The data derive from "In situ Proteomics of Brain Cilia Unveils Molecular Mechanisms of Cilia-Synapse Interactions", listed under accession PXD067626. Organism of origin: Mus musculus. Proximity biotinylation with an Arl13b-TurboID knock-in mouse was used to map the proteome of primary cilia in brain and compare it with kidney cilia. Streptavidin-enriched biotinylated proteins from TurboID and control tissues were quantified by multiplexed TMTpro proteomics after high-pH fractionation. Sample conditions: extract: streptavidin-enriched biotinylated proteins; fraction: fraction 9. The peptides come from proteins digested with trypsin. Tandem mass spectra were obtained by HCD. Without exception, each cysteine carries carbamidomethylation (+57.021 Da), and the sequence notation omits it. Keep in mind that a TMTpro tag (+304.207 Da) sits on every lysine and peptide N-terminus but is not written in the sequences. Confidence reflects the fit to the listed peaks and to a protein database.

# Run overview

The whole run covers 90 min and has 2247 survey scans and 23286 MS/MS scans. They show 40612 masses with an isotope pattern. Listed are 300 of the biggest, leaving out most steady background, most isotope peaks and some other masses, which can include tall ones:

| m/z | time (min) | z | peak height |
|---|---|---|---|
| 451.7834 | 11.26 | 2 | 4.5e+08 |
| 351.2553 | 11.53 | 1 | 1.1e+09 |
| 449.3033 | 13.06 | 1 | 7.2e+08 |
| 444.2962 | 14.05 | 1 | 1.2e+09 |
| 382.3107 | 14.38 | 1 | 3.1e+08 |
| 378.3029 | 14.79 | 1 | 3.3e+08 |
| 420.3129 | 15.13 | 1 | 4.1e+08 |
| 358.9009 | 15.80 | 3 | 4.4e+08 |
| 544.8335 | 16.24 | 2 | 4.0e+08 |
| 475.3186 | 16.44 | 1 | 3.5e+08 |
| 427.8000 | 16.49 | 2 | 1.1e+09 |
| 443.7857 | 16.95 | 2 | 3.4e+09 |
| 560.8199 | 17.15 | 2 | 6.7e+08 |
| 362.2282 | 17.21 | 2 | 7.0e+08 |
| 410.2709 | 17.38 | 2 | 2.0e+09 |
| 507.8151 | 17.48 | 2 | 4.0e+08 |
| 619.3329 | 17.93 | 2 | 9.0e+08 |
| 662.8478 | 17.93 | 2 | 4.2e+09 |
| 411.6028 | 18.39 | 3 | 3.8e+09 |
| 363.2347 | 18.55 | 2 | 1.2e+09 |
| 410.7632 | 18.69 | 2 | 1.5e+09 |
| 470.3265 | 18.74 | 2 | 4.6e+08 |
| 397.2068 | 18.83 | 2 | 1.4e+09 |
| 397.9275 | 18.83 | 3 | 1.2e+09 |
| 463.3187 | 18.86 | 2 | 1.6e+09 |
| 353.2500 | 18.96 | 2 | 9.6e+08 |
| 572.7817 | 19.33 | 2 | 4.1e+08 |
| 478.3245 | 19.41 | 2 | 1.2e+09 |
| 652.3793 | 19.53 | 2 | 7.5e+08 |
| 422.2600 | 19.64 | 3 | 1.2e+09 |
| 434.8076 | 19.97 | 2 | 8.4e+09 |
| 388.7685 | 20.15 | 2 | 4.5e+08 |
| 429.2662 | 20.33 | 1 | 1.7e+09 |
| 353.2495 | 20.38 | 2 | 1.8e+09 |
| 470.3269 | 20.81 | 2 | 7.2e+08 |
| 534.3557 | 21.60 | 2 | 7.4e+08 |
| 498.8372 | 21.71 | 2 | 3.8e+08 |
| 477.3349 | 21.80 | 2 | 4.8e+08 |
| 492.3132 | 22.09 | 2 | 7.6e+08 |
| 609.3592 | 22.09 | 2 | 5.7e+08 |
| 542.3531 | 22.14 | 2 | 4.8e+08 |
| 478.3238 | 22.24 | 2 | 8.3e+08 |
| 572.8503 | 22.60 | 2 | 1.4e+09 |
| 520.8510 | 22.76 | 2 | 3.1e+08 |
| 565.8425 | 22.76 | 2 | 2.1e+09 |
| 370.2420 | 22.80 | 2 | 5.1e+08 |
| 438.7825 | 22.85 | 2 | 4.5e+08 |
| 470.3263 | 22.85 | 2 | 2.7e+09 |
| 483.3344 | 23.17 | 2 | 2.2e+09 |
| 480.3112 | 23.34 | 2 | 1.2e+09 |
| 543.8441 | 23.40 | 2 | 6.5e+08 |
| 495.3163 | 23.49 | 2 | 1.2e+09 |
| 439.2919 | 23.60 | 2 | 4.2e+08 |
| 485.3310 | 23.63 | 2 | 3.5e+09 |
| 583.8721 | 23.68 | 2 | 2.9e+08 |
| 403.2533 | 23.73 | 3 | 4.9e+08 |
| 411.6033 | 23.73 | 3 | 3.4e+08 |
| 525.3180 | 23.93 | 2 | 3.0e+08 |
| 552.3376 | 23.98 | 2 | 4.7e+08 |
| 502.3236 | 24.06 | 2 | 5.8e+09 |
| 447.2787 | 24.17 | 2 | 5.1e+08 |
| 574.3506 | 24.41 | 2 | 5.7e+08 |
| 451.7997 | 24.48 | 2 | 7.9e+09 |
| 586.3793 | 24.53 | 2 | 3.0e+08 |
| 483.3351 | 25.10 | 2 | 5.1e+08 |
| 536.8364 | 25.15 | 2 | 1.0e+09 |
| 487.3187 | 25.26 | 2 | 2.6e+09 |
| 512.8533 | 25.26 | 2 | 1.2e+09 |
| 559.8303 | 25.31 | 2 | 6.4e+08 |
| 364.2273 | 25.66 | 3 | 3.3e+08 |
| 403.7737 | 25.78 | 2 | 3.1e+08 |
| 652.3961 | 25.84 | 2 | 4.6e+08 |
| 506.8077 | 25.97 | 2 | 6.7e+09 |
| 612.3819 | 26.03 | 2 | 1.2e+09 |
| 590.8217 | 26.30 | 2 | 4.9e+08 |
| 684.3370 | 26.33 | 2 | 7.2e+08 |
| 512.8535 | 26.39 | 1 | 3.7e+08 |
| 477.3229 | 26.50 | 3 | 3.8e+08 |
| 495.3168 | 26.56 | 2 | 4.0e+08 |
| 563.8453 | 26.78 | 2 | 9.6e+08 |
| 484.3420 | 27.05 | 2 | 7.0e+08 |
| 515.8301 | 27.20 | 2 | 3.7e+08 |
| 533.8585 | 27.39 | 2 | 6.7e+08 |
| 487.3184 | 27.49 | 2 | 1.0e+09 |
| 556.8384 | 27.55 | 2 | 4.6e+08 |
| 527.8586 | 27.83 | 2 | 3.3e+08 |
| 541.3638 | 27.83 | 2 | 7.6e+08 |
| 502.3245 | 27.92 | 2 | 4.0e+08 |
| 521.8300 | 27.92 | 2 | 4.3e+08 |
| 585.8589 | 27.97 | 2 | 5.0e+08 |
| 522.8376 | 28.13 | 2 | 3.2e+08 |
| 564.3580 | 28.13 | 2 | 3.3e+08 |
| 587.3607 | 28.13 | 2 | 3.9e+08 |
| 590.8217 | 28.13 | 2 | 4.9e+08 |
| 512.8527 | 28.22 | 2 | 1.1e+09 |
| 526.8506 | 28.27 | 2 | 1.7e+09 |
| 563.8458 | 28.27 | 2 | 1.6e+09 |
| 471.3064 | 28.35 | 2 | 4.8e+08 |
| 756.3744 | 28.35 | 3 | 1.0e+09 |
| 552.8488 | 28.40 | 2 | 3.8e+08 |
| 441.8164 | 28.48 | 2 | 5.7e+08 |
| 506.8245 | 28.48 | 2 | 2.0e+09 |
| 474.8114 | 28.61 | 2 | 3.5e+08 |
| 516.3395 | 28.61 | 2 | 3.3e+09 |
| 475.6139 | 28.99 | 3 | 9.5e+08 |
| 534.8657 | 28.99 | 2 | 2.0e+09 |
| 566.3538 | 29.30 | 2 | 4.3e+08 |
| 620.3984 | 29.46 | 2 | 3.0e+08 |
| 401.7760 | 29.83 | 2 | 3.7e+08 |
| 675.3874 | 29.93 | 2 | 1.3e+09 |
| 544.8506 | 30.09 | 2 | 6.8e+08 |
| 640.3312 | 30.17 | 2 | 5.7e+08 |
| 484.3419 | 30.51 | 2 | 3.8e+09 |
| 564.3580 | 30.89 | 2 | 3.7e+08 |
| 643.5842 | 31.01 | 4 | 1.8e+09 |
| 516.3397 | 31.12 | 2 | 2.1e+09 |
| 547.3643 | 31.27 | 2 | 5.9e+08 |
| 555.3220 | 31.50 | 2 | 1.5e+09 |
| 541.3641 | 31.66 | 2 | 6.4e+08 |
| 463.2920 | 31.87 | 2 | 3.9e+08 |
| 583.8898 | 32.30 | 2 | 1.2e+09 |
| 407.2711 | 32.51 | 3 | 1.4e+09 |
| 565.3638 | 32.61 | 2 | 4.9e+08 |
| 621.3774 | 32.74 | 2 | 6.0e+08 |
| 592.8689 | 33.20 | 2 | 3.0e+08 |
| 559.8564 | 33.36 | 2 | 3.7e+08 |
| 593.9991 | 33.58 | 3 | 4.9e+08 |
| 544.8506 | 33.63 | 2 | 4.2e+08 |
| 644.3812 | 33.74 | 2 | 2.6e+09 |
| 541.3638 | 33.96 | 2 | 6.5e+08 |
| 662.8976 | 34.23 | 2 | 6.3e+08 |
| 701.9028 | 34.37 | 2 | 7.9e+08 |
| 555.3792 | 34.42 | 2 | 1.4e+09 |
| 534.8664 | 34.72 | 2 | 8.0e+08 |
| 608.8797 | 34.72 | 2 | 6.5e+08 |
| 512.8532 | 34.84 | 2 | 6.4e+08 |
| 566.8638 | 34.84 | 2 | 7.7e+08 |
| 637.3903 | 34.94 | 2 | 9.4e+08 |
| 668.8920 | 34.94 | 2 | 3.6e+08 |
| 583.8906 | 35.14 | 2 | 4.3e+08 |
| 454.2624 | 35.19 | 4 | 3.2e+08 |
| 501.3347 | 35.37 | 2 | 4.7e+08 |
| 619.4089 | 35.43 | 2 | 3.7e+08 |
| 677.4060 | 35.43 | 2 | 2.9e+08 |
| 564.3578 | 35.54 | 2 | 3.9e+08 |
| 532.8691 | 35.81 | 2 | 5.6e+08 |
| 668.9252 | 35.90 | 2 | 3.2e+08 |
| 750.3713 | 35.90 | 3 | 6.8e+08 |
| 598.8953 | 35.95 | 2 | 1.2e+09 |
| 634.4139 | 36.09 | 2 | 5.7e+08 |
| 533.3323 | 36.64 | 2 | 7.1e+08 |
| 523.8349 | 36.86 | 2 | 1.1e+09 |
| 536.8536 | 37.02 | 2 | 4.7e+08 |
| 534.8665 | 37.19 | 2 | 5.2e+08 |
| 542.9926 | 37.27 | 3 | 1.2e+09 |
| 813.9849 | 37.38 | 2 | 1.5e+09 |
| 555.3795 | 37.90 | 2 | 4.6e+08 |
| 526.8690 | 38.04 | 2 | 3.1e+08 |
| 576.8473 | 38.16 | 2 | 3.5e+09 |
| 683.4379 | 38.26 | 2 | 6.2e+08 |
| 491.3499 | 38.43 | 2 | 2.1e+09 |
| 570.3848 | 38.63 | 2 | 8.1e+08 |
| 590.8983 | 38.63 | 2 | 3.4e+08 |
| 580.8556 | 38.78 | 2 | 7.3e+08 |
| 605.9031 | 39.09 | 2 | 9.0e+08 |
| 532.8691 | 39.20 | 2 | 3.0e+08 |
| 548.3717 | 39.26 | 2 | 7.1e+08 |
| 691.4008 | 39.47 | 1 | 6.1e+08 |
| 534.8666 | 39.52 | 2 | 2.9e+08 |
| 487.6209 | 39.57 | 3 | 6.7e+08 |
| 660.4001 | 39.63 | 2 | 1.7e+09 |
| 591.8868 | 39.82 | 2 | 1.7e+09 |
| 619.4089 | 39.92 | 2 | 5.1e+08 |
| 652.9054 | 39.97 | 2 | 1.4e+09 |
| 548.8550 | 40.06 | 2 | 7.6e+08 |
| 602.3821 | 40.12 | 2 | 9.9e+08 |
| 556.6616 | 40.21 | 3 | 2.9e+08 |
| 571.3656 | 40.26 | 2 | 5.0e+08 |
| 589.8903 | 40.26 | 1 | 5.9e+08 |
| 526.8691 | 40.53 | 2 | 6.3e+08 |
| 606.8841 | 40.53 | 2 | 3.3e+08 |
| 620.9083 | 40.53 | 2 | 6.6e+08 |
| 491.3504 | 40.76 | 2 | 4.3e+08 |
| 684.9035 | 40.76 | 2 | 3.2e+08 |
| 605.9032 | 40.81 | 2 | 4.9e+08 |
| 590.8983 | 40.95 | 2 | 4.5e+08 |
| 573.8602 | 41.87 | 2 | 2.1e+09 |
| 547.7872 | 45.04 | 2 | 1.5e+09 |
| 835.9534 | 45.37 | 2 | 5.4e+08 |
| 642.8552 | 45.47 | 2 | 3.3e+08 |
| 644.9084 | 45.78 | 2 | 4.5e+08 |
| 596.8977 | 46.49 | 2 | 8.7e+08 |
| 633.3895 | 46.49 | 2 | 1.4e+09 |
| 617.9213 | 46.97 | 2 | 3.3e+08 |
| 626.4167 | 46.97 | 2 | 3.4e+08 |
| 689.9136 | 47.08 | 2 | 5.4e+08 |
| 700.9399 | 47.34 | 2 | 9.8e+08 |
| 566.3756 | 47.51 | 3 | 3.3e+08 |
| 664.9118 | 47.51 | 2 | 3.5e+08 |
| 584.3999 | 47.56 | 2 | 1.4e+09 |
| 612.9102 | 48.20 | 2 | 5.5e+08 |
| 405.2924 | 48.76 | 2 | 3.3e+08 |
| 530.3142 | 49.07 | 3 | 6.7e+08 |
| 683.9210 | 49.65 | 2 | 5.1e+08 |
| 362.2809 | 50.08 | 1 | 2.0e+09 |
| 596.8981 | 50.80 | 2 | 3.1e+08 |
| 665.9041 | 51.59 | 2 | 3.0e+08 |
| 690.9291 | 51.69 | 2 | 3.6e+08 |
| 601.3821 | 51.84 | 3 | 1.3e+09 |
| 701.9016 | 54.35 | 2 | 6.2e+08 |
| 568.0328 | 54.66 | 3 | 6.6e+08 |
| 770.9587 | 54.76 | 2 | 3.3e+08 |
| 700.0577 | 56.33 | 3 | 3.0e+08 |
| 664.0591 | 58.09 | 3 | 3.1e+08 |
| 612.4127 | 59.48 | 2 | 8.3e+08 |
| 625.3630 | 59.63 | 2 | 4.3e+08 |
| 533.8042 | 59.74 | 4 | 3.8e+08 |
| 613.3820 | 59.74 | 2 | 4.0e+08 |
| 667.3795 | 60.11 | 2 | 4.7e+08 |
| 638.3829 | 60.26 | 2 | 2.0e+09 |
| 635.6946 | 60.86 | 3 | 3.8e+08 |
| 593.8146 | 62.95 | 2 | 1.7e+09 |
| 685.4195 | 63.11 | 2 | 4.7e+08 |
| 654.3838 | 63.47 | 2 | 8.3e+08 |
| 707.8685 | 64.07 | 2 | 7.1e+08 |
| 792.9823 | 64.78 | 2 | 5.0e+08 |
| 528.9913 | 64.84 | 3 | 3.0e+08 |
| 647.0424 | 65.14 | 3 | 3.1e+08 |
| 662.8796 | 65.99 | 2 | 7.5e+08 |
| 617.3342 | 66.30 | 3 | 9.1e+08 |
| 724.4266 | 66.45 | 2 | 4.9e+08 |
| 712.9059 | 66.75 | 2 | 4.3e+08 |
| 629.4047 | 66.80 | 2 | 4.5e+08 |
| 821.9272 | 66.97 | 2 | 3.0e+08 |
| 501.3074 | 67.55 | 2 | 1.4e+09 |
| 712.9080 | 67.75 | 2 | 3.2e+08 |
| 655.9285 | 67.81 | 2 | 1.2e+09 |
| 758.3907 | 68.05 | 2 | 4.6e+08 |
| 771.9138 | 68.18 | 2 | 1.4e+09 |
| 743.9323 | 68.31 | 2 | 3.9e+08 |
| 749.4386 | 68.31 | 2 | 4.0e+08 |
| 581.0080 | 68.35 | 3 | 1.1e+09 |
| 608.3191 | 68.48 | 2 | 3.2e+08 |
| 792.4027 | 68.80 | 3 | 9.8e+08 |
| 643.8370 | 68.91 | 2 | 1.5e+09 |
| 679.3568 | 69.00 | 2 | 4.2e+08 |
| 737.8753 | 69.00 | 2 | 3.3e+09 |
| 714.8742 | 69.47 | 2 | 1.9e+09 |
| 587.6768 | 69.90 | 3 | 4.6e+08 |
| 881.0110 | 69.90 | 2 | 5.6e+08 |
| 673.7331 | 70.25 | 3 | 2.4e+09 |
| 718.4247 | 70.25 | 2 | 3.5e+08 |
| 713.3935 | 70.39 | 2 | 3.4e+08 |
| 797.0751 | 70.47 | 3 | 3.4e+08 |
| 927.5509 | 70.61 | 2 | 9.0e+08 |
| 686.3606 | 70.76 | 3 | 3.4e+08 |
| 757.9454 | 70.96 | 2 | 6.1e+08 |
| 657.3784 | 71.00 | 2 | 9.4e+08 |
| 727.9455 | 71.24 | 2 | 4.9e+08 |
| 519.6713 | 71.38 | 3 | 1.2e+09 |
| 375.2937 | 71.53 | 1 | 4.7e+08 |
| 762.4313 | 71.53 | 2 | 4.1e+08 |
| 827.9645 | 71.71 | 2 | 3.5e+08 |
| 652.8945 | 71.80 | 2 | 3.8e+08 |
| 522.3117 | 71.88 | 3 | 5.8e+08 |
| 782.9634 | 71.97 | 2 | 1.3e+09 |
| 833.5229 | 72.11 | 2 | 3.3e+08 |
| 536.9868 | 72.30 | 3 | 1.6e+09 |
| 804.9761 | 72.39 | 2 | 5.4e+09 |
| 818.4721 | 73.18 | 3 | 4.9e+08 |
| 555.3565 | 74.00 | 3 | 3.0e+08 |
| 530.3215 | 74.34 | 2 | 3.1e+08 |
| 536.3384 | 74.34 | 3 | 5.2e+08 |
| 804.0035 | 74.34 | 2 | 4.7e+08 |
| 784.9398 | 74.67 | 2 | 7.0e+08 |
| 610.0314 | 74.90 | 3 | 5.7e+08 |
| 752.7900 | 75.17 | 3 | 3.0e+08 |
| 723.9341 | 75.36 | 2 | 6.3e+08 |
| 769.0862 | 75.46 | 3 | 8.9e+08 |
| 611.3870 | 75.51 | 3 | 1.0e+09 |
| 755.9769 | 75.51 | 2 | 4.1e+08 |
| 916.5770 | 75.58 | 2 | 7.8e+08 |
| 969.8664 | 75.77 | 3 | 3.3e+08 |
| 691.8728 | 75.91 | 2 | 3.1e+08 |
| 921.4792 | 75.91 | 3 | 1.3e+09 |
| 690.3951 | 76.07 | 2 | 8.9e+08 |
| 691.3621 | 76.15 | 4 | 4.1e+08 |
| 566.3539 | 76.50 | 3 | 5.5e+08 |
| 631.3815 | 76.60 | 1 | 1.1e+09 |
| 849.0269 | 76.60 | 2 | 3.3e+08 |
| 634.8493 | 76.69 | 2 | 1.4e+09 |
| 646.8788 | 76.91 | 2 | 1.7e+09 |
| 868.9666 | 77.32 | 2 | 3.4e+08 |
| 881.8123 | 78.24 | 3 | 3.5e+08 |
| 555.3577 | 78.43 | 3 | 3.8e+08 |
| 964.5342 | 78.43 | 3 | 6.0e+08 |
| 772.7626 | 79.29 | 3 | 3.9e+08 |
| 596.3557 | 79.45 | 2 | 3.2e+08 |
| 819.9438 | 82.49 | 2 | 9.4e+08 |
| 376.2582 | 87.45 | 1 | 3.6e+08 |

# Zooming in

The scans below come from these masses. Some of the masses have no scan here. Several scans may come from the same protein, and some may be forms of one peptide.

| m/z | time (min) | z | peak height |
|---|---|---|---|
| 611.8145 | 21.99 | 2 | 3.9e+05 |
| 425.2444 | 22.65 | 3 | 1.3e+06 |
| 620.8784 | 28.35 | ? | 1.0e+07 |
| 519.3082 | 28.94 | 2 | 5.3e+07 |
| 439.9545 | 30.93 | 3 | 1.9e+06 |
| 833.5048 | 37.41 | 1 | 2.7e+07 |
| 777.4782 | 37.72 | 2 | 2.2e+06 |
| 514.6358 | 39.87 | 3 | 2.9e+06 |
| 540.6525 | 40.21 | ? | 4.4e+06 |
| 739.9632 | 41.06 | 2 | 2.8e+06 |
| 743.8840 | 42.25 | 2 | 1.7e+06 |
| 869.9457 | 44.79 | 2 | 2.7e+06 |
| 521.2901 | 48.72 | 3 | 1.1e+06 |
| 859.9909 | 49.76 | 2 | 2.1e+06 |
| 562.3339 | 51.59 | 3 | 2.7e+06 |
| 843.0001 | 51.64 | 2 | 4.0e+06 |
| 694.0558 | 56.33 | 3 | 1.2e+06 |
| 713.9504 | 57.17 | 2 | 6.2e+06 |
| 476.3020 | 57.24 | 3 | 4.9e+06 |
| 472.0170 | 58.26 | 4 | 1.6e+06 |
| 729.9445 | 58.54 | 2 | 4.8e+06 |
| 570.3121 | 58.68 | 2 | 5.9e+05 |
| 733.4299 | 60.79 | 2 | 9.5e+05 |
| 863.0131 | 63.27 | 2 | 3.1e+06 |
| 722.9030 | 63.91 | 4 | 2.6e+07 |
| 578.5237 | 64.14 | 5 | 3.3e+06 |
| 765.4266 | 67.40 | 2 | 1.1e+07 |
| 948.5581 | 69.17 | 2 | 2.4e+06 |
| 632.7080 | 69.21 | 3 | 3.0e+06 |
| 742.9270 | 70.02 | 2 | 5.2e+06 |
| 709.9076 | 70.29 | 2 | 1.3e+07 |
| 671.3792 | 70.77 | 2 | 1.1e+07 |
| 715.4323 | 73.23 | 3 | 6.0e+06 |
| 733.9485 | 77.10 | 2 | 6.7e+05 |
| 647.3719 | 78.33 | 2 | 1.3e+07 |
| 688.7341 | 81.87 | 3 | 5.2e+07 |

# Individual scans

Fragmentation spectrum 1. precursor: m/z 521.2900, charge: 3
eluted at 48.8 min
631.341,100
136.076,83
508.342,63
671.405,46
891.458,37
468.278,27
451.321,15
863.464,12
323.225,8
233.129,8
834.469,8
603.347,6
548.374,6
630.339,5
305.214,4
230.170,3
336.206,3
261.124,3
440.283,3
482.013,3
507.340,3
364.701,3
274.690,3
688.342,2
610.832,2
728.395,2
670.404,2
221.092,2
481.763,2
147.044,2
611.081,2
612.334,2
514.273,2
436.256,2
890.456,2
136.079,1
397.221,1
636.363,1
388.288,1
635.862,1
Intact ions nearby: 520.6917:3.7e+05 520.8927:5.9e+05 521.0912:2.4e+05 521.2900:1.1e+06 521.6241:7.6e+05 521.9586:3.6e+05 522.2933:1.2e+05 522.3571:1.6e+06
Candidate: YYPYYGK (very strong)
From: Sodium/potassium-transporting ATPase subunit beta-1 (Atp1b1, P14094) (or a close relative)
Peak annotations: 136.076: Y immonium, 221.092: int YG, 233.129: int YP-CO, 261.124: int YP, 305.214: intact tag, 336.206: y3^2, 440.283: a1, 451.321: y1, 468.278: b1, 508.342: y2, 603.347: a2, 631.341: b2, 671.405: y3, 728.395: b3, 834.469: y4, 863.464: a4, 891.458: b4

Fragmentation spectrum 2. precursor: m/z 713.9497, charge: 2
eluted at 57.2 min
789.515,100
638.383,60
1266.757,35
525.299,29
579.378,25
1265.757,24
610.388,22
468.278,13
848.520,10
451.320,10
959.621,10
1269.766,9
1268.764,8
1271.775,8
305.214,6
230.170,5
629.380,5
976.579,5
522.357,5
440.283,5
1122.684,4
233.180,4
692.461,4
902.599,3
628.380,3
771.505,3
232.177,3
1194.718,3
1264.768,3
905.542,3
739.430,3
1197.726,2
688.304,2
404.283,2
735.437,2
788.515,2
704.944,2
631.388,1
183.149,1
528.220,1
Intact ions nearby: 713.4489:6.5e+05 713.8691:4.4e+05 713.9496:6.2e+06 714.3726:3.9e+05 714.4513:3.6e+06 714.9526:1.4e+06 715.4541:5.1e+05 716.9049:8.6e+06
Candidate: YGIPIGAK (very strong)
From: von Willebrand factor A domain-containing protein 8 (Vwa8, Q8CC88)
Peak annotations: 305.214: intact tag, 440.283: a1, 451.320: y1, 468.278: b1, 522.357: y2, 525.299: b2, 579.378: y3, 610.388: a3, 638.383: b3, 692.461: y4, 704.944: p-H2O^2, 735.437: b4, 789.515: y5, 848.520: b5, 902.599: y6, 905.542: b6, 959.621: y7, 976.579: b7

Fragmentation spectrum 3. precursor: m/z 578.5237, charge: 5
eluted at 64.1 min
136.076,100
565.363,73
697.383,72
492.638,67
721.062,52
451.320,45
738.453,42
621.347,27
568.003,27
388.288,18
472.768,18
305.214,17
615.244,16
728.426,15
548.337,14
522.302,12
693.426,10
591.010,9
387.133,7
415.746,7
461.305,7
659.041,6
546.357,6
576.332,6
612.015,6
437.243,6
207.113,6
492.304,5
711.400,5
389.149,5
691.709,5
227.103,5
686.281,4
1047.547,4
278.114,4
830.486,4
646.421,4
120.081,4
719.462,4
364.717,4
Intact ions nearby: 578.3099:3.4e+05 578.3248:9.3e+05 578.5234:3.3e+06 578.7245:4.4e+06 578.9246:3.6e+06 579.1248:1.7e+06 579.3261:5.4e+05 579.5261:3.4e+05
Candidate: LQFHNVKPECLDAYNK (very strong)
From: Protein NipSnap homolog 2 (Nipsnap2, O55126)
Peak annotations: 120.081: F immonium, 136.076: Y immonium, 227.103: int PE, 278.114: int YN, 305.214: intact tag, 364.717: y3^2, 387.133: int PEC, 389.149: int CLD, 415.746: b4^2, 451.320: y1, 472.768: b5^2, 492.638: b7^3, 522.302: b6^2, 546.357: b2, 548.337: y2-NH3, 565.363: y2, 568.003: b9^3, 615.244: int PECLD, 621.347: b10^3, 646.421: int NVK, 659.041: b11^3, 686.281: int PECLDA, 693.426: b3, 697.383: b12^3, 711.400: y3-NH3, 721.062: b13^3, 728.426: y3, 738.453: b7^2, 830.486: b4

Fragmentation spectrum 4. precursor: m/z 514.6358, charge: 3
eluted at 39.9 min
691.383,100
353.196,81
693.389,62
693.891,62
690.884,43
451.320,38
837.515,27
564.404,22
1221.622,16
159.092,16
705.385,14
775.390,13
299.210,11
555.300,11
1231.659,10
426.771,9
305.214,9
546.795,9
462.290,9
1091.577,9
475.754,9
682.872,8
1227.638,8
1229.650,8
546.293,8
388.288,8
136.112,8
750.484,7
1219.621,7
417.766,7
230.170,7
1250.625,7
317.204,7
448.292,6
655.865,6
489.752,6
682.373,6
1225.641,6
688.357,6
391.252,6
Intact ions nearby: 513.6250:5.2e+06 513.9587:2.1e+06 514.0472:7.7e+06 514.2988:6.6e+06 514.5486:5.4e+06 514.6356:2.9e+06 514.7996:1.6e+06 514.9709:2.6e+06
Candidate: REDSWLK (strong)
From: Protein NipSnap homolog 2 (Nipsnap2, O55126)
Peak annotations: 159.092: W immonium, 305.214: intact tag, 353.196: b3^2, 451.320: y1, 489.752: b5^2, 546.293: b6^2, 546.795: b6^2 isotope, 564.404: y2, 688.357: b3-NH3, 705.385: b3, 750.484: y3, 775.390: b4-NH3, 837.515: y4, 1091.577: b6

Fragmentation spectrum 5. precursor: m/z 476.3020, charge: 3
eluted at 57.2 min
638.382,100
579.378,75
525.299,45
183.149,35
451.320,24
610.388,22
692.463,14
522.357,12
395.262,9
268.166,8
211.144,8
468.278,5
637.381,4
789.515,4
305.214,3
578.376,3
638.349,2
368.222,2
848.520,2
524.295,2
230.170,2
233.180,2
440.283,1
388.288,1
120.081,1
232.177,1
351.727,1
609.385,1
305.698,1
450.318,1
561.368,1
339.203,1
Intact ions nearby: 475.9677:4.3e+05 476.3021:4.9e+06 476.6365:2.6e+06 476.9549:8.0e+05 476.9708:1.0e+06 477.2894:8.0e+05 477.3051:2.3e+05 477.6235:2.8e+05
The same neutral mass as scan 2, at another charge and at about the same time. Recurring here: that scan's b2, b3, b5, y1, y2, y3, y4 and y5.
Candidate: YGIPIGAK (very strong)
From: von Willebrand factor A domain-containing protein 8 (Vwa8, Q8CC88)
Peak annotations: 183.149: int IP-CO, 211.144: int IP, 268.166: int GIP, 305.214: intact tag, 339.203: int PIGA, 395.262: y5^2, 440.283: a1, 451.320: y1, 468.278: b1, 522.357: y2, 525.299: b2, 561.368: y3-H2O, 579.378: y3, 610.388: a3, 638.382: b3, 692.463: y4, 789.515: y5, 848.520: b5

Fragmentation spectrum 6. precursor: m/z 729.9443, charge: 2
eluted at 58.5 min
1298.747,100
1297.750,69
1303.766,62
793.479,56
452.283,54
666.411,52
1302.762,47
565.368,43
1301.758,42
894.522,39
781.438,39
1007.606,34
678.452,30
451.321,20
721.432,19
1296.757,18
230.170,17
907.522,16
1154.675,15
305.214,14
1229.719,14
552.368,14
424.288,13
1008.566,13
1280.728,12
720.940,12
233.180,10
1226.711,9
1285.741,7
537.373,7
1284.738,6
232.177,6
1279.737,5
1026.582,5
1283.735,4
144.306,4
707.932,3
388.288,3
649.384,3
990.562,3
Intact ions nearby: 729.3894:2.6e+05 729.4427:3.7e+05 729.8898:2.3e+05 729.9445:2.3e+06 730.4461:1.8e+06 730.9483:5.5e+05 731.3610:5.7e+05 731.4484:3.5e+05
Candidate: FIIDNTK (very strong)
From: Phospholipase A-2-activating protein (Plaa, P27612)
Peak annotations: 305.214: intact tag, 424.288: a1, 451.321: y1, 452.283: b1, 537.373: a2, 552.368: y2, 565.368: b2, 649.384: y3-NH3, 666.411: y3, 678.452: b3, 720.940: p-H2O^2, 721.432: p-NH3^2, 781.438: y4, 793.479: b4, 894.522: y5, 907.522: b5, 990.562: b6-H2O, 1007.606: y6, 1008.566: b6

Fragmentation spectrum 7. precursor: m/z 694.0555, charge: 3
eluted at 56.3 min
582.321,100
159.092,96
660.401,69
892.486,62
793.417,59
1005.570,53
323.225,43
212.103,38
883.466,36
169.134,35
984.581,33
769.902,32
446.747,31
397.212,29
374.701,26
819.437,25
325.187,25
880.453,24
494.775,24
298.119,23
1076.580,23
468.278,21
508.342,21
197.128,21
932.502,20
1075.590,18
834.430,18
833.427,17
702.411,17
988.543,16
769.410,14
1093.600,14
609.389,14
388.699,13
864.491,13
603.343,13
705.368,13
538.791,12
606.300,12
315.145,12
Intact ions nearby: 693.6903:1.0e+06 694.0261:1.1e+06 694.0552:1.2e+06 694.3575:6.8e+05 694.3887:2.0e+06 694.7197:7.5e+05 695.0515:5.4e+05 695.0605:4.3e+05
Candidate: no reliable match

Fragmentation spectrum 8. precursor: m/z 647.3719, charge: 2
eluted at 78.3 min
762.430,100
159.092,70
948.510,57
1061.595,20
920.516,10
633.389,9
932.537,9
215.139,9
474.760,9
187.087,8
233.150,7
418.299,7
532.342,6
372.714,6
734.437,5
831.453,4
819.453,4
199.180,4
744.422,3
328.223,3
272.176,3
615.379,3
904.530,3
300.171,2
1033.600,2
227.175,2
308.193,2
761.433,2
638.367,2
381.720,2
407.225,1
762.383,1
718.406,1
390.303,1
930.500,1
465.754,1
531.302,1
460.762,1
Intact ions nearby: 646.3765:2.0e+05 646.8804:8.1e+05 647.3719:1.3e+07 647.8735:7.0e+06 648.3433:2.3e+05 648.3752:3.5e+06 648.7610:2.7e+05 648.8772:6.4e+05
Candidate: unknown

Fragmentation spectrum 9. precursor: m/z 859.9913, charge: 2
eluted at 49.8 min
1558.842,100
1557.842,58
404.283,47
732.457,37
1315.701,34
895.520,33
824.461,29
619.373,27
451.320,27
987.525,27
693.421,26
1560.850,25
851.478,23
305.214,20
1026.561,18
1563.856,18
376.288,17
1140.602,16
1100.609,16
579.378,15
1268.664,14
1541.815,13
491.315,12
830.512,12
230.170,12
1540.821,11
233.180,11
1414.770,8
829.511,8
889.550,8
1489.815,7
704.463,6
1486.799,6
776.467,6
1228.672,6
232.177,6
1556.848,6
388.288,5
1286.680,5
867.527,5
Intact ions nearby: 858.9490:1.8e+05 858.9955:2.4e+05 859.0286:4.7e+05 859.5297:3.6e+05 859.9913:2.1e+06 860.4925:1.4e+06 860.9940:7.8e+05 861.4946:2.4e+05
Candidate: VSQLYMNQK (very strong)
From: Glycogen phosphorylase, liver form (Pygl, Q9ET01)
Peak annotations: 305.214: intact tag, 376.288: a1, 404.283: b1, 451.320: y1, 491.315: b2, 579.378: y2, 619.373: b3, 693.421: y3, 704.463: a4, 732.457: b4, 824.461: y4, 851.478: p-NH3^2, 867.527: a5, 895.520: b5, 987.525: y5, 1026.561: b6, 1100.609: y6, 1140.602: b7, 1228.672: y7, 1268.664: b8, 1315.701: y8

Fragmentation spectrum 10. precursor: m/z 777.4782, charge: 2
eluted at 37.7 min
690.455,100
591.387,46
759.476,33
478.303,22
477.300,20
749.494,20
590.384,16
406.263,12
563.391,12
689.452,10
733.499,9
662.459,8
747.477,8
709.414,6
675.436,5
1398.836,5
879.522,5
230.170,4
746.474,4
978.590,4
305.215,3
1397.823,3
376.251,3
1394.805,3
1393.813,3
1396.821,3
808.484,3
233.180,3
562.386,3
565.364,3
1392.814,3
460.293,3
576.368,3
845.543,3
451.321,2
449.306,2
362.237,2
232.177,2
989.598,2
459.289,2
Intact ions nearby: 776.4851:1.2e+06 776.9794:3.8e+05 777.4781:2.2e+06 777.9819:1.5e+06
Candidate: ATVVAVGSGGK (very strong)
From: 10 kDa heat shock protein, mitochondrial (Hspe1, Q64433)
Peak annotations: 305.215: intact tag, 376.251: b1, 449.306: a2, 451.321: y1, 459.289: b2-H2O, 477.300: b2, 565.364: y3, 576.368: b3, 675.436: b4, 709.414: y5, 746.474: b5, 808.484: y6, 845.543: b6, 879.522: y7, 978.590: y8, 989.598: b8

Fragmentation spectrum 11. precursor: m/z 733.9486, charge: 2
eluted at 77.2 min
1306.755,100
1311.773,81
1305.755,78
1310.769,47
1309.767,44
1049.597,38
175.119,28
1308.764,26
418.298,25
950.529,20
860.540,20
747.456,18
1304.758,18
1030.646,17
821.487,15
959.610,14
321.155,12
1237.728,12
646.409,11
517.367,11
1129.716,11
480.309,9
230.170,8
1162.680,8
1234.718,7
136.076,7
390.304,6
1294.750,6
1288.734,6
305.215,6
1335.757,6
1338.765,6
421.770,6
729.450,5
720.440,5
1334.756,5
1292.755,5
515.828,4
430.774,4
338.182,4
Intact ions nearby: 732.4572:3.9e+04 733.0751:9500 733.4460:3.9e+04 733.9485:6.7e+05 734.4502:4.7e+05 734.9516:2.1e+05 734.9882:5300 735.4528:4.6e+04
Candidate: LVETLVAVYR (very strong)
From: Alsin (Als2, Q920R0)
Peak annotations: 136.076: Y immonium, 175.119: y1, 305.215: intact tag, 321.155: y2-NH3, 338.182: y2, 390.304: a1, 418.298: b1, 517.367: b2, 646.409: b3, 720.440: y6, 729.450: b4-H2O, 747.456: b4, 821.487: y7, 860.540: b5, 950.529: y8, 959.610: b6, 1030.646: b7, 1049.597: y9, 1129.716: b8

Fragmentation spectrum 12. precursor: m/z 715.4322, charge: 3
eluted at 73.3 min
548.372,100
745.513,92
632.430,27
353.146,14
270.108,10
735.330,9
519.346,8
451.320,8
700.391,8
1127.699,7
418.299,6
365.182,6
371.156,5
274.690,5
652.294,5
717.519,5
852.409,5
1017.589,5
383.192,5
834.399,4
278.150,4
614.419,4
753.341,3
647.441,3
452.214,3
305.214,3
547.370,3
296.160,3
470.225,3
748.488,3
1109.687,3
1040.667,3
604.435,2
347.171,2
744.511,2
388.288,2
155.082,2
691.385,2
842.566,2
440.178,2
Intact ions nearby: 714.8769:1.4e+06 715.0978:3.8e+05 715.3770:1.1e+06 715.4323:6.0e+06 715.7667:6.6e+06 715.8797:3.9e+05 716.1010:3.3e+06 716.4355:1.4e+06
Candidate: LTLLPPTSPGDTVPK (very strong)
From: Mannosyl-oligosaccharide glucosidase (Mogs, Q80UM7)
Peak annotations: 155.082: int PG, 270.108: int PGD, 274.690: y2^2, 278.150: int PPT-H2O, 296.160: int PPT, 305.214: intact tag, 371.156: int PGDT, 383.192: int PPTS, 418.299: b1, 451.320: y1, 470.225: int PGDTV, 519.346: b2, 548.372: y2, 604.435: a3, 614.419: b3-H2O, 632.430: b3, 647.441: y3, 691.385: y11-H2O^2, 700.391: y11^2, 717.519: a4, 745.513: b4, 748.488: y4, 842.566: b5, 1017.589: y7, 1040.667: b7, 1109.687: b8-H2O, 1127.699: b8

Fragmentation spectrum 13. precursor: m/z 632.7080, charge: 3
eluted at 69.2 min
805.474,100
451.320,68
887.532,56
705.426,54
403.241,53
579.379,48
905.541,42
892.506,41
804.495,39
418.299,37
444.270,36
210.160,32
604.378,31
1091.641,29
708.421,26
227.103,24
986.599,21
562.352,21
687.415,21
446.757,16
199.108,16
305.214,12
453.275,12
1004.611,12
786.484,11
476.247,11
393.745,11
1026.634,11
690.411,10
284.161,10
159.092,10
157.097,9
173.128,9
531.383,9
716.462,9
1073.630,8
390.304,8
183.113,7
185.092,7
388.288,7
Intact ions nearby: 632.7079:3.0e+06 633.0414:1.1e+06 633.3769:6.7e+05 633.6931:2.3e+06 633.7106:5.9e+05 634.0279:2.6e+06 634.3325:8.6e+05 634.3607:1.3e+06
Candidate: IWTVTVSPEQK (very strong)
From: (Lyso)-N-acylphosphatidylethanolamine lipase (Abhd4, Q8VD66)
Peak annotations: 157.097: int SP-CO, 159.092: W immonium, 185.092: int SP, 199.108: int PE-CO, 227.103: int PE, 284.161: int VSP, 305.214: intact tag, 390.304: a1, 403.241: y4^2, 418.299: b1, 446.757: y5^2, 451.320: y1, 562.352: y2-NH3, 579.379: y2, 604.378: b2, 687.415: b3-H2O, 690.411: y3-H2O, 705.426: b3, 708.421: y3, 786.484: b4-H2O, 804.495: b4, 805.474: y4, 887.532: b5-H2O, 892.506: y5, 905.541: b5, 986.599: b6-H2O, 1004.611: b6, 1073.630: b7-H2O, 1091.641: b7

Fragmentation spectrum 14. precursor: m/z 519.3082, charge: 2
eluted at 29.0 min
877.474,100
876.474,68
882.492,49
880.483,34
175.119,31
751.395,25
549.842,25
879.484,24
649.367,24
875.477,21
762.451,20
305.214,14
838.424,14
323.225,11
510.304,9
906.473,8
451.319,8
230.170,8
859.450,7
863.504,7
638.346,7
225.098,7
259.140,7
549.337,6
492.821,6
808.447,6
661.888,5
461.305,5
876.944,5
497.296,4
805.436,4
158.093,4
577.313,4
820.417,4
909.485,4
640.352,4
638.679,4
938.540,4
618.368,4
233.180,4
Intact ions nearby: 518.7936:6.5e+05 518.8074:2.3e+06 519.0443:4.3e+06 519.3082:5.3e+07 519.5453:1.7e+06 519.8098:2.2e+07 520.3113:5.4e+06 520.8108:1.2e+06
Candidate: GVGMLTR (strong)
From: Nck-associated protein 1 (Nckap1, P28660)
Peak annotations: 158.093: y1-NH3, 175.119: y1, 259.140: y2-NH3, 305.214: intact tag, 461.305: b2, 510.304: p-H2O^2, 577.313: y5, 649.367: b4, 762.451: b5, 863.504: b6

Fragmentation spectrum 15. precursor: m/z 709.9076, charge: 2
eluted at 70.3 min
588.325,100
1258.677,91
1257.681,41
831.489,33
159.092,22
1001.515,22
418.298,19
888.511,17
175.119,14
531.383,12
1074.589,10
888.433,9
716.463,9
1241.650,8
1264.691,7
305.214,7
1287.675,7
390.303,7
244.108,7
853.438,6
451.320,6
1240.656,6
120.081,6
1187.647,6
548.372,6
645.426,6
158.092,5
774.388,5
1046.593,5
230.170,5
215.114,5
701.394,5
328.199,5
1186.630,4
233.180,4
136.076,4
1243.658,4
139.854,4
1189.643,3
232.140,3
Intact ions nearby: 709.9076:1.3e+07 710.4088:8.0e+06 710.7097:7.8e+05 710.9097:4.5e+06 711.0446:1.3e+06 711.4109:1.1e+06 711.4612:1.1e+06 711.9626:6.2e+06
Candidate: LLNADGWIGR (very strong)
From: Mannosyl-oligosaccharide glucosidase (Mogs, Q80UM7)
Peak annotations: 158.092: y1-NH3, 159.092: W immonium, 175.119: y1, 215.114: y2-NH3, 232.140: y2, 244.108: int GW, 305.214: intact tag, 328.199: y3-NH3, 390.303: a1, 418.298: b1, 531.383: b2, 588.325: y5, 645.426: b3, 701.394: p-NH3^2, 716.463: b4, 774.388: y7, 831.489: b5, 888.433: y8, 888.511: b6, 1001.515: y9, 1046.593: a7, 1074.589: b7

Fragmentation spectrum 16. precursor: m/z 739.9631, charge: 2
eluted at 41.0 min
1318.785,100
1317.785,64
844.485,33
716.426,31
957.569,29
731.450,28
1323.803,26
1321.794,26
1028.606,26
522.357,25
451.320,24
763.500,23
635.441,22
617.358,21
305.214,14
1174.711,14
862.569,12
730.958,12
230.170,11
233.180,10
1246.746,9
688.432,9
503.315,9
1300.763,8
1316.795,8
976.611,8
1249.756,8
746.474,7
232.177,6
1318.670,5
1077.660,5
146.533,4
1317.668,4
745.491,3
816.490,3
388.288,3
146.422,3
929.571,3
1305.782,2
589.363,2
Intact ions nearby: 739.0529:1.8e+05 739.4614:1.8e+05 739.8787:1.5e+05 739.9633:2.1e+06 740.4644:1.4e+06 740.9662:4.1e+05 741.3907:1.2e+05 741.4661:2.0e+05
Candidate: PTNVQLAK (very strong)
From: von Willebrand factor A domain-containing protein 8 (Vwa8, Q8CC88)
Peak annotations: 305.214: intact tag, 451.320: y1, 503.315: b2, 522.357: y2, 589.363: a3, 617.358: b3, 635.441: y3, 688.432: a4, 716.426: b4, 730.958: p-H2O^2, 731.450: p-NH3^2, 745.491: y4-H2O, 746.474: y4-NH3, 763.500: y4, 816.490: a5, 844.485: b5, 862.569: y5, 929.571: a6, 957.569: b6, 976.611: y6, 1028.606: b7, 1077.660: y7

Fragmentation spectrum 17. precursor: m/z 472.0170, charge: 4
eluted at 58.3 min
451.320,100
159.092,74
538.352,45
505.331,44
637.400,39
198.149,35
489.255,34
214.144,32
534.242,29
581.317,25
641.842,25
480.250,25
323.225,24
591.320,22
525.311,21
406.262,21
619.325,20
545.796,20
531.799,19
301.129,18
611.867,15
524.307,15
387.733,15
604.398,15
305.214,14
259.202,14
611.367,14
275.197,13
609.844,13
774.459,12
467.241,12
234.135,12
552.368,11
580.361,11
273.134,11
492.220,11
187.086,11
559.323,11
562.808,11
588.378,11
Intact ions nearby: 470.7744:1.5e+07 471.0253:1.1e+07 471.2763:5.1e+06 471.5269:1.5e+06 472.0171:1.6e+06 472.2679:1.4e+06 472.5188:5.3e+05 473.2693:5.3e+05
Candidate: EFHTTGLAWSK (very strong)
From: Adenylyl cyclase-associated protein 1 (Cap1, P40124)
Peak annotations: 159.092: W immonium, 305.214: intact tag, 406.262: a1, 451.320: y1, 480.250: b6-H2O^2, 489.255: b6^2, 538.352: y2, 545.796: b7^2

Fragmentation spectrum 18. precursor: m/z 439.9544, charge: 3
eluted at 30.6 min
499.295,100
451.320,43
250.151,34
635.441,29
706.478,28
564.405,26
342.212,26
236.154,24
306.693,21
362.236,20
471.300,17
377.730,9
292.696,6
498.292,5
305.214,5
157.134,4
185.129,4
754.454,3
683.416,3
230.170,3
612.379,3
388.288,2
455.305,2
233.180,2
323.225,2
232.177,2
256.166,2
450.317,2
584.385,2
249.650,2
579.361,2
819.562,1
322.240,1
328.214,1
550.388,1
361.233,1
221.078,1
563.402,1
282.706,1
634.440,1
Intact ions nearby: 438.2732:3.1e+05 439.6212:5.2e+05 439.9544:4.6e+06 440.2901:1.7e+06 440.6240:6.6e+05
Candidate: GHIAALK (very strong)
From: UDP-glucose 4-epimerase (Gale, Q8R059)
Peak annotations: 157.134: int IA-CO, 185.129: int IA, 250.151: b2^2, 256.166: int IAA, 282.706: y2^2, 305.214: intact tag, 306.693: b3^2, 342.212: b4^2, 362.236: b1, 377.730: b5^2, 451.320: y1, 471.300: a2, 499.295: b2, 564.405: y2, 584.385: a3, 612.379: b3, 635.441: y3, 683.416: b4, 706.478: y4, 754.454: b5, 819.562: y5

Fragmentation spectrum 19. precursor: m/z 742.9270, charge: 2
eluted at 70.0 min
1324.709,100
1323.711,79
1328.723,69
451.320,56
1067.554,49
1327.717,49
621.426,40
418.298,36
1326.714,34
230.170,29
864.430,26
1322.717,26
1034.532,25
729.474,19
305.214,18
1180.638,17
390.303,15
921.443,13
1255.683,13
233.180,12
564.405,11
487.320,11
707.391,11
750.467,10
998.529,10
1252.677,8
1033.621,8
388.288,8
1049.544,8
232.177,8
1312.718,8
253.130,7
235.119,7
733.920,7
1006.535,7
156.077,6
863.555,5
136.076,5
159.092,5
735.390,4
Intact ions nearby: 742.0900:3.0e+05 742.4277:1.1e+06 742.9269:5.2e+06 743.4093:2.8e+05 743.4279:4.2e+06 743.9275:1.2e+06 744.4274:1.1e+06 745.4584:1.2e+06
Candidate: IHQT[Phospho]GLK (moderate) / EDVSEGLK (very weak)
The fragments do not clearly separate these candidates.
From: Regulator of nonsense transcripts 1 (Upf1, Q9EPU0), if the peptide is right
Peak annotations for the leading candidate: 305.214: intact tag, 390.303: a1, 418.298: b1, 451.320: y1, 564.405: y2, 621.426: y3, 733.920: p-H2O^2, 864.430: b4, 921.443: b5, 1006.535: a6, 1034.532: b6, 1049.544: y6-H2O, 1067.554: y6

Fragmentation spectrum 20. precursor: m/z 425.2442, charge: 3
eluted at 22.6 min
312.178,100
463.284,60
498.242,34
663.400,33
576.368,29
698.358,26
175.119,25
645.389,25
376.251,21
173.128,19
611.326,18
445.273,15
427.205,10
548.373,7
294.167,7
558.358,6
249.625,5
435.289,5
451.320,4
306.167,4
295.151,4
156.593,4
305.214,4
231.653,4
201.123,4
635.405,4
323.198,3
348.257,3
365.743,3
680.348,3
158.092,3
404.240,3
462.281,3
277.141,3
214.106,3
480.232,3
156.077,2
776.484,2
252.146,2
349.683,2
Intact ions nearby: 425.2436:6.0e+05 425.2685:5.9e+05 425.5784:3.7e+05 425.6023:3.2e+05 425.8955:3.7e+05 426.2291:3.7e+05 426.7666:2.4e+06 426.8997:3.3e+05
Candidate: ASLSLADHR (very strong)
From: Nck-associated protein 1 (Nckap1, P28660)
Peak annotations: 156.593: y2^2, 158.092: y1-NH3, 173.128: int SL-CO, 175.119: y1, 201.123: int SL, 214.106: y3^2, 249.625: y4^2, 294.167: y2-H2O, 295.151: y2-NH3, 305.214: intact tag, 306.167: y5^2, 312.178: y2, 348.257: a1, 349.683: y6^2, 376.251: b1, 427.205: y3, 435.289: a2, 445.273: b2-H2O, 463.284: b2, 480.232: y4-H2O, 498.242: y4, 548.373: a3, 558.358: b3-H2O, 576.368: b3, 611.326: y5, 635.405: a4, 645.389: b4-H2O, 663.400: b4, 680.348: y6-H2O, 698.358: y6, 776.484: b5

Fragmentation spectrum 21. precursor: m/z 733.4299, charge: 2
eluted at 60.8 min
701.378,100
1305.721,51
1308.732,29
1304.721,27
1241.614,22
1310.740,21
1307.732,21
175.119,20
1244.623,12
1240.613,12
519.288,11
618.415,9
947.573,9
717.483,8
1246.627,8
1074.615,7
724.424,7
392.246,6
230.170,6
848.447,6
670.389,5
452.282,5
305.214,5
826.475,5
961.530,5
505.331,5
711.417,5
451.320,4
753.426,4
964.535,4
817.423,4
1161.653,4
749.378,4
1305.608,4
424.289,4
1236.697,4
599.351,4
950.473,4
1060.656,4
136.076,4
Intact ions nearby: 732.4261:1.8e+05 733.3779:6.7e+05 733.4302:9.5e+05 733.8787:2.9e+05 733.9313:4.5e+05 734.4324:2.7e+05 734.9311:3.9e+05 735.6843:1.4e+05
Candidate: SLLVTELGSSR (very strong)
From: Inositol monophosphatase 1 (Impa1, O55023)
Peak annotations: 175.119: y1, 305.214: intact tag, 392.246: b1, 505.331: b2, 519.288: y5, 618.415: b3, 717.483: b4, 724.424: p-H2O^2, 749.378: y7, 848.447: y8, 947.573: b6, 961.530: y9, 1060.656: b7, 1074.615: y10

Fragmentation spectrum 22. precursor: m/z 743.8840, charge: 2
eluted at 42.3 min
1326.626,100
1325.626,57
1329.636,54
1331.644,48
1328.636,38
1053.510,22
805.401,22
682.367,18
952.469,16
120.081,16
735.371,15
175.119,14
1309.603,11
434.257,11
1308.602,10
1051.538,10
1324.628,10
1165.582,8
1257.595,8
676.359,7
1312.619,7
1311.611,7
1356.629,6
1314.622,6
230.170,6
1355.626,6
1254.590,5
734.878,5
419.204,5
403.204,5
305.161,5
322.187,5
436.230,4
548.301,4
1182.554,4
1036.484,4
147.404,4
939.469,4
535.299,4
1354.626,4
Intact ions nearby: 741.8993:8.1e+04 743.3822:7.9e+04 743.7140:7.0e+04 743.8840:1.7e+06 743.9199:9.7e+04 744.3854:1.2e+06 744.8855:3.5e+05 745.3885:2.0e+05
Candidate: ENQEFVNFR (very strong)
From: Protein NipSnap homolog 2 (Nipsnap2, O55126)
Peak annotations: 120.081: F immonium, 175.119: y1, 305.161: y2-NH3, 322.187: y2, 419.204: y3-NH3, 434.257: b1, 436.230: y3, 535.299: y4, 548.301: b2, 676.359: b3, 682.367: y5, 734.878: p-H2O^2, 735.371: p-NH3^2, 805.401: b4, 939.469: y7, 952.469: b5, 1036.484: y8-NH3, 1051.538: b6, 1053.510: y8, 1165.582: b7

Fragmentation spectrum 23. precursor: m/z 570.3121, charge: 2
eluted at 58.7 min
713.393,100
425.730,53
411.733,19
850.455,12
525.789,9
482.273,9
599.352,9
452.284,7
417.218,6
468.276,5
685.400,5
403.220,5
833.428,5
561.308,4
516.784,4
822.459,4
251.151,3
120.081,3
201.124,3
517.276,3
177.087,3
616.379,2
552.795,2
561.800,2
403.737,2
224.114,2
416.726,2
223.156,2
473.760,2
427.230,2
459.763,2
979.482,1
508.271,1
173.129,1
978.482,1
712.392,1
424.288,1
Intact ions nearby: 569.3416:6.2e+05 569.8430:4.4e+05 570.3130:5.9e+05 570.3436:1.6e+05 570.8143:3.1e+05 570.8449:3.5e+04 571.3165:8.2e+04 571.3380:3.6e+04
Candidate: FFNHLSA (very strong)
From: Adenylyl cyclase-associated protein 1 (Cap1, P40124)
Peak annotations: 120.081: F immonium, 173.129: int LS-CO, 177.087: y2, 201.124: int LS, 223.156: int HL-CO, 251.151: int HL, 416.726: b4-H2O^2, 417.218: b4-NH3^2, 424.288: a1, 425.730: b4^2, 427.230: y4, 452.284: b1, 473.760: b5-NH3^2, 482.273: b5^2, 516.784: b6-H2O^2, 517.276: b6-NH3^2, 525.789: b6^2, 561.308: p-H2O^2, 561.800: p-NH3^2, 599.352: b2, 685.400: a3, 713.393: b3, 822.459: a4, 833.428: b4-NH3, 850.455: b4

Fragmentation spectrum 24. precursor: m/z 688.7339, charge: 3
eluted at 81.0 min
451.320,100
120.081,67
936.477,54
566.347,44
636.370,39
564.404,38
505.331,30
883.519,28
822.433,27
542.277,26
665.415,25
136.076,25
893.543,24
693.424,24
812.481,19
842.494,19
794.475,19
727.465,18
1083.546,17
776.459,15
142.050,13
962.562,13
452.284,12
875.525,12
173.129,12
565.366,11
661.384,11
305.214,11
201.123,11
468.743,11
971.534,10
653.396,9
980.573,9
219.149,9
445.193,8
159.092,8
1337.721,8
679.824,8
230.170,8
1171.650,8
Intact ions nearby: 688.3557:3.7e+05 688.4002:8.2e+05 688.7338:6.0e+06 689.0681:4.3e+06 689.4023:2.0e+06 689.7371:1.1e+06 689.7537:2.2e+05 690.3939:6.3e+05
Candidate: FLQTVSLEDYLK (very strong)
From: NADH dehydrogenase (ubiquinone) complex I, assembly factor 6 (Ndufaf6, A2AIL4)
Peak annotations: 120.081: F immonium, 136.076: Y immonium, 173.129: int TV-CO, 201.123: int TV, 305.214: intact tag, 445.193: int SLED, 451.320: y1, 452.284: b1, 564.404: y2, 565.366: b2, 693.424: b3, 727.465: y3, 776.459: b4-H2O, 794.475: b4, 842.494: y4, 875.525: b5-H2O, 893.543: b5, 962.562: b6-H2O, 971.534: y5, 980.573: b6, 1171.650: y7, 1337.721: b9

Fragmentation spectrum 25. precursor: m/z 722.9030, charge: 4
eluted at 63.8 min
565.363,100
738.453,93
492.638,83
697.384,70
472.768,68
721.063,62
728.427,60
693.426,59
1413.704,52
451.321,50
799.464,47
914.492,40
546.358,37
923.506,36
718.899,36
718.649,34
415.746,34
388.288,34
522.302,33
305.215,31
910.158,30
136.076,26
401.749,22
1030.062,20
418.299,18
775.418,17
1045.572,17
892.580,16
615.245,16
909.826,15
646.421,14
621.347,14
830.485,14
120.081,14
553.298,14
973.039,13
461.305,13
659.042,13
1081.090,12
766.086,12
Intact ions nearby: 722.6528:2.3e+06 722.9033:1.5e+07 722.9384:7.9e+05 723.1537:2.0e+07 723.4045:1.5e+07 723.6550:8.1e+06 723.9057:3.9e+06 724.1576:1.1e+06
The same neutral mass as scan 3, in a different charge state and at about the same time. Shared peaks include that scan's b7^3, b10^3, b11^3, b12^3, b13^3, y1, y2 and y3.
Candidate: LQFHNVKPECLDAYNK (very strong)
From: Protein NipSnap homolog 2 (Nipsnap2, O55126)
Peak annotations: 120.081: F immonium, 136.076: Y immonium, 305.215: intact tag, 415.746: b4^2, 418.299: b1, 451.321: y1, 472.768: b5^2, 492.638: b7^3, 522.302: b6^2, 546.358: b2, 565.363: y2, 615.245: int PECLD, 621.347: b10^3, 646.421: int NVK, 659.042: b11^3, 693.426: b3, 697.384: b12^3, 718.649: p-NH3^4, 718.899: p-NH3^4 isotope, 721.063: b13^3, 728.427: y3, 738.453: b7^2, 775.418: b14^3, 799.464: y4, 830.485: b4, 914.492: y5, 923.506: y10^2, 973.039: y11^2, 1030.062: y12^2, 1045.572: b12^2, 1081.090: b13^2, 1413.704: y9

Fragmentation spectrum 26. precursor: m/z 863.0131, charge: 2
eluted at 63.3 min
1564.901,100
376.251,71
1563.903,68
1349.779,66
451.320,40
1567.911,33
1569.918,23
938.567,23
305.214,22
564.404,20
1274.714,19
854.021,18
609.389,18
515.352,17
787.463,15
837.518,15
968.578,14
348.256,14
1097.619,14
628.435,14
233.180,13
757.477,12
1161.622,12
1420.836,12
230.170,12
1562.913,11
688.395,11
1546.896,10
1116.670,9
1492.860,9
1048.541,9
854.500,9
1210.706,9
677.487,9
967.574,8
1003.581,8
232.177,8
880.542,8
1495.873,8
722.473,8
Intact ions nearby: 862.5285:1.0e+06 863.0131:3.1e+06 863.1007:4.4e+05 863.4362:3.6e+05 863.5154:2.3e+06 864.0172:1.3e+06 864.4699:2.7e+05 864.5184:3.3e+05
Candidate: APTNVTCILK (very strong)
From: von Willebrand factor A domain-containing protein 8 (Vwa8, Q8CC88)
Peak annotations: 305.214: intact tag, 348.256: a1, 376.251: b1, 451.320: y1, 564.404: y2, 677.487: y3, 688.395: b4, 787.463: b5, 837.518: y4, 854.500: p-NH3^2, 938.567: y5, 1048.541: b7, 1161.622: b8, 1274.714: b9, 1349.779: y9

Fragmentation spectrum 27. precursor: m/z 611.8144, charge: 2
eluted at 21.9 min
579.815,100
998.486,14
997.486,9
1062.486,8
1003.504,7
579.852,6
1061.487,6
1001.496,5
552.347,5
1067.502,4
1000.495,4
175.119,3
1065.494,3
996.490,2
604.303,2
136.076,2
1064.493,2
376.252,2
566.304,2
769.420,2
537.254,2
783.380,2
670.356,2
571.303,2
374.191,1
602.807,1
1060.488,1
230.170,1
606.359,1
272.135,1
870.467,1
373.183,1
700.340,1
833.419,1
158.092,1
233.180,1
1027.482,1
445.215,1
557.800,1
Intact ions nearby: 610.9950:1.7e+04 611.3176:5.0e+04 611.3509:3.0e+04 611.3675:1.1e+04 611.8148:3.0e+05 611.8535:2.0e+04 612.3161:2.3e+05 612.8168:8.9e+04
Candidate: AM[Oxidation]FYTNR (strong)
From: Adenylyl cyclase-associated protein 1 (Cap1, P40124)
Peak annotations: 136.076: Y immonium, 158.092: y1-NH3, 175.119: y1, 272.135: y2-NH3, 373.183: y3-NH3, 376.252: b1, 579.815: p-CH4SO^2, 602.807: p-H2O^2, 606.359: b3-CH4SO, 670.356: b3, 700.340: y5, 769.420: b4-CH4SO, 783.380: y6-CH4SO, 833.419: b4, 870.467: b5-CH4SO

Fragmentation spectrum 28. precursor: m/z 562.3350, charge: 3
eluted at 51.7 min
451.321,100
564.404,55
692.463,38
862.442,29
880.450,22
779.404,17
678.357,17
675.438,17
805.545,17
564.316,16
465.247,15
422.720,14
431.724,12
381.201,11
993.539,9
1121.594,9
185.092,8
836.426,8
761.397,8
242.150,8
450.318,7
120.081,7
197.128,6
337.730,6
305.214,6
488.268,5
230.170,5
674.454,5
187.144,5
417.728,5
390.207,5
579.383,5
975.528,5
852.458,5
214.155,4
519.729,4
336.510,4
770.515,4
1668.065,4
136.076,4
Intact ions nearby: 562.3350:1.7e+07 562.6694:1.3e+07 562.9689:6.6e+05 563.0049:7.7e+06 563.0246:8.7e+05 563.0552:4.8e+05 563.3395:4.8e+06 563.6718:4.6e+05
Candidate: CVNTTLQIK (very strong)
From: Adenylyl cyclase-associated protein 1 (Cap1, P40124)
Peak annotations: 214.155: int LQ-CO, 242.150: int LQ, 305.214: intact tag, 451.321: y1, 465.247: b1, 564.316: b2, 564.404: y2, 674.454: y3-H2O, 675.438: y3-NH3, 678.357: b3, 692.463: y3, 761.397: b4-H2O, 779.404: b4, 805.545: y4, 852.458: a5, 862.442: b5-H2O, 880.450: b5, 975.528: b6-H2O, 993.539: b6, 1121.594: b7

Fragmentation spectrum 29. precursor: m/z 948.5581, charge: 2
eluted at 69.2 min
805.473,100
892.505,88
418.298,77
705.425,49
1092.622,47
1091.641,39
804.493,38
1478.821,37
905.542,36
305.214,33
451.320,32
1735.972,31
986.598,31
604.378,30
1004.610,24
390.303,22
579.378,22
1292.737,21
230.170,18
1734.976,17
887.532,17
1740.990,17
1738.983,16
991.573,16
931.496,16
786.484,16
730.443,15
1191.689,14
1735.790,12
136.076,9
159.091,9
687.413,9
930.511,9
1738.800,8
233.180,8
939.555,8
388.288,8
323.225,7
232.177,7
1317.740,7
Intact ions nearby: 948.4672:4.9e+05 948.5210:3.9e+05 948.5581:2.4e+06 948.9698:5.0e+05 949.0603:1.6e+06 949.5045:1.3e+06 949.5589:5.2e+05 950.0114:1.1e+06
The same neutral mass as scan 13, in a different charge state and at about the same time. The peaks in common include that scan's b4, b5, b6, b7, y1, y2, y4 and y5.
Candidate: IWTVTVSPEQK (very strong)
From: (Lyso)-N-acylphosphatidylethanolamine lipase (Abhd4, Q8VD66)
Peak annotations: 159.091: W immonium, 305.214: intact tag, 390.303: a1, 418.298: b1, 451.320: y1, 579.378: y2, 604.378: b2, 687.413: b3-H2O, 705.425: b3, 786.484: b4-H2O, 804.493: b4, 805.473: y4, 887.532: b5-H2O, 892.505: y5, 905.542: b5, 939.555: p-H2O^2, 986.598: b6-H2O, 991.573: y6, 1004.610: b6, 1091.641: b7, 1092.622: y7, 1191.689: y8, 1292.737: y9, 1317.740: b9, 1478.821: y10

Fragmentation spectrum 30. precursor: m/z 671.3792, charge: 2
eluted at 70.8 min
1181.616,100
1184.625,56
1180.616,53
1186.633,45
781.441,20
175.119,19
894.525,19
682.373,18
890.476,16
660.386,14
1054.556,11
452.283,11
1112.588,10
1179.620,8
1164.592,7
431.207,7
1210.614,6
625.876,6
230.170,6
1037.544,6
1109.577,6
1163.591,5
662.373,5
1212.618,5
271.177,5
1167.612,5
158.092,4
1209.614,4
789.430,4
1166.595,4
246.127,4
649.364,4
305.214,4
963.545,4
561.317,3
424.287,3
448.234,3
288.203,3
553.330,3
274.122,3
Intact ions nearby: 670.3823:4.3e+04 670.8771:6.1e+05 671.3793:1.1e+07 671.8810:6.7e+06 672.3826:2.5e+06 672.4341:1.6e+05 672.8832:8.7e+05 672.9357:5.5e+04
Candidate: FTEVLCLR (very strong)
From: Annexin A3 (Anxa3, O35639)
Peak annotations: 158.092: y1-NH3, 175.119: y1, 271.177: y2-NH3, 288.203: y2, 305.214: intact tag, 424.287: a1, 431.207: y3-NH3, 448.234: y3, 452.283: b1, 553.330: b2, 561.317: y4, 660.386: y5, 662.373: p-H2O^2, 682.373: b3, 781.441: b4, 789.430: y6, 890.476: y7, 894.525: b5, 1054.556: b6

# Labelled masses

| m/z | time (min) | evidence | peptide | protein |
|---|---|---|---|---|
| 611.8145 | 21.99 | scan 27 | AM[Oxidation]FYTNR | Cap1 |
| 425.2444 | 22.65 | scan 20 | ASLSLADHR | Nckap1 |
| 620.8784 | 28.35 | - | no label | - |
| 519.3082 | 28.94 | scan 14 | GVGMLTR | Nckap1 |
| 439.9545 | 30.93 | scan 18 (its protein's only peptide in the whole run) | GHIAALK | Gale (rests on one peptide) |
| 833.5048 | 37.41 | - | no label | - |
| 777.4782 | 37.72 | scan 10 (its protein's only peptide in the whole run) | ATVVAVGSGGK | Hspe1 (rests on one peptide) |
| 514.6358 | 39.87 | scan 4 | REDSWLK | Nipsnap2 |
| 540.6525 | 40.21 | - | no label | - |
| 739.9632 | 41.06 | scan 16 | PTNVQLAK | Vwa8 |
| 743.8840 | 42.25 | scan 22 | ENQEFVNFR | Nipsnap2 |
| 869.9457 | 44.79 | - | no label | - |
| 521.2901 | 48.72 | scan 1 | YYPYYGK | Atp1b1 (or a close relative) |
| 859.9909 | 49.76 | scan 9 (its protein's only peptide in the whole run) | VSQLYMNQK | Pygl (rests on one peptide) |
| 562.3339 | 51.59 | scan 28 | CVNTTLQIK | Cap1 |
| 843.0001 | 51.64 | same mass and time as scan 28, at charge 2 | CVNTTLQIK | Cap1 |
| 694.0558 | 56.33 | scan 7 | no label | - |
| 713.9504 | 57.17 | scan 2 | YGIPIGAK | Vwa8 |
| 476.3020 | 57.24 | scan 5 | YGIPIGAK | Vwa8 |
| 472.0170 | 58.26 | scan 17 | EFHTTGLAWSK | Cap1 |
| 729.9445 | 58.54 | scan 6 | FIIDNTK | Plaa |
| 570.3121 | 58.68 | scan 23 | FFNHLSA | Cap1 |
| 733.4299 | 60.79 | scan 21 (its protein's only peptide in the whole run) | SLLVTELGSSR | Impa1 (rests on one peptide) |
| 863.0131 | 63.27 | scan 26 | APTNVTCILK | Vwa8 |
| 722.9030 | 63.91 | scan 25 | LQFHNVKPECLDAYNK | Nipsnap2 |
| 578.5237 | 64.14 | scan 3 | LQFHNVKPECLDAYNK | Nipsnap2 |
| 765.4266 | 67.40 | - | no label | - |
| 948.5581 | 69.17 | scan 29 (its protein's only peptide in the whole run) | IWTVTVSPEQK | Abhd4 (rests on one peptide) |
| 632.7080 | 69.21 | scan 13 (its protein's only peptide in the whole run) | IWTVTVSPEQK | Abhd4 (rests on one peptide) |
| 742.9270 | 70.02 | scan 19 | IHQT[Phospho]GLK (uncertain) | Upf1, if the peptide is right |
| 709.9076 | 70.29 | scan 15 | LLNADGWIGR | Mogs |
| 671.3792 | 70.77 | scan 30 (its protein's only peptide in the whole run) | FTEVLCLR | Anxa3 (rests on one peptide) |
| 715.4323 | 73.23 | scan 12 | LTLLPPTSPGDTVPK | Mogs |
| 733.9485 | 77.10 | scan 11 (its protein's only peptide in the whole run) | LVETLVAVYR | Als2 (rests on one peptide) |
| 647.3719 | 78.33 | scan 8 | no label | - |
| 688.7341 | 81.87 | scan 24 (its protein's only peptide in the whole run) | FLQTVSLEDYLK | Ndufaf6 (rests on one peptide) |

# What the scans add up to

- Scans 2, 5, 16 and 26: 3 peptides of von Willebrand factor A domain-containing protein 8 (Vwa8, Q8CC88). These scans cover residues 851-860 and 1022-1037 of its 1905 residues.
- Scans 3, 4, 22 and 25: 3 peptides of Protein NipSnap homolog 2 (Nipsnap2, O55126). These scans cover residues 36-42, 71-86 and 141-149 of its 281 residues.
- Scans 12 and 15: 2 peptides of Mannosyl-oligosaccharide glucosidase (Mogs, Q80UM7). These scans cover residues 241-255 and 474-483 of its 834 residues.
- Scans 14 and 20: 2 peptides of Nck-associated protein 1 (Nckap1, P28660). These scans cover residues 24-30 and 502-510 of its 1128 residues.
- Scans 17, 23, 27 and 28: 4 peptides of Adenylyl cyclase-associated protein 1 (Cap1, P40124). These scans cover residues 126-132, 160-166, 198-208 and 355-363 of its 474 residues.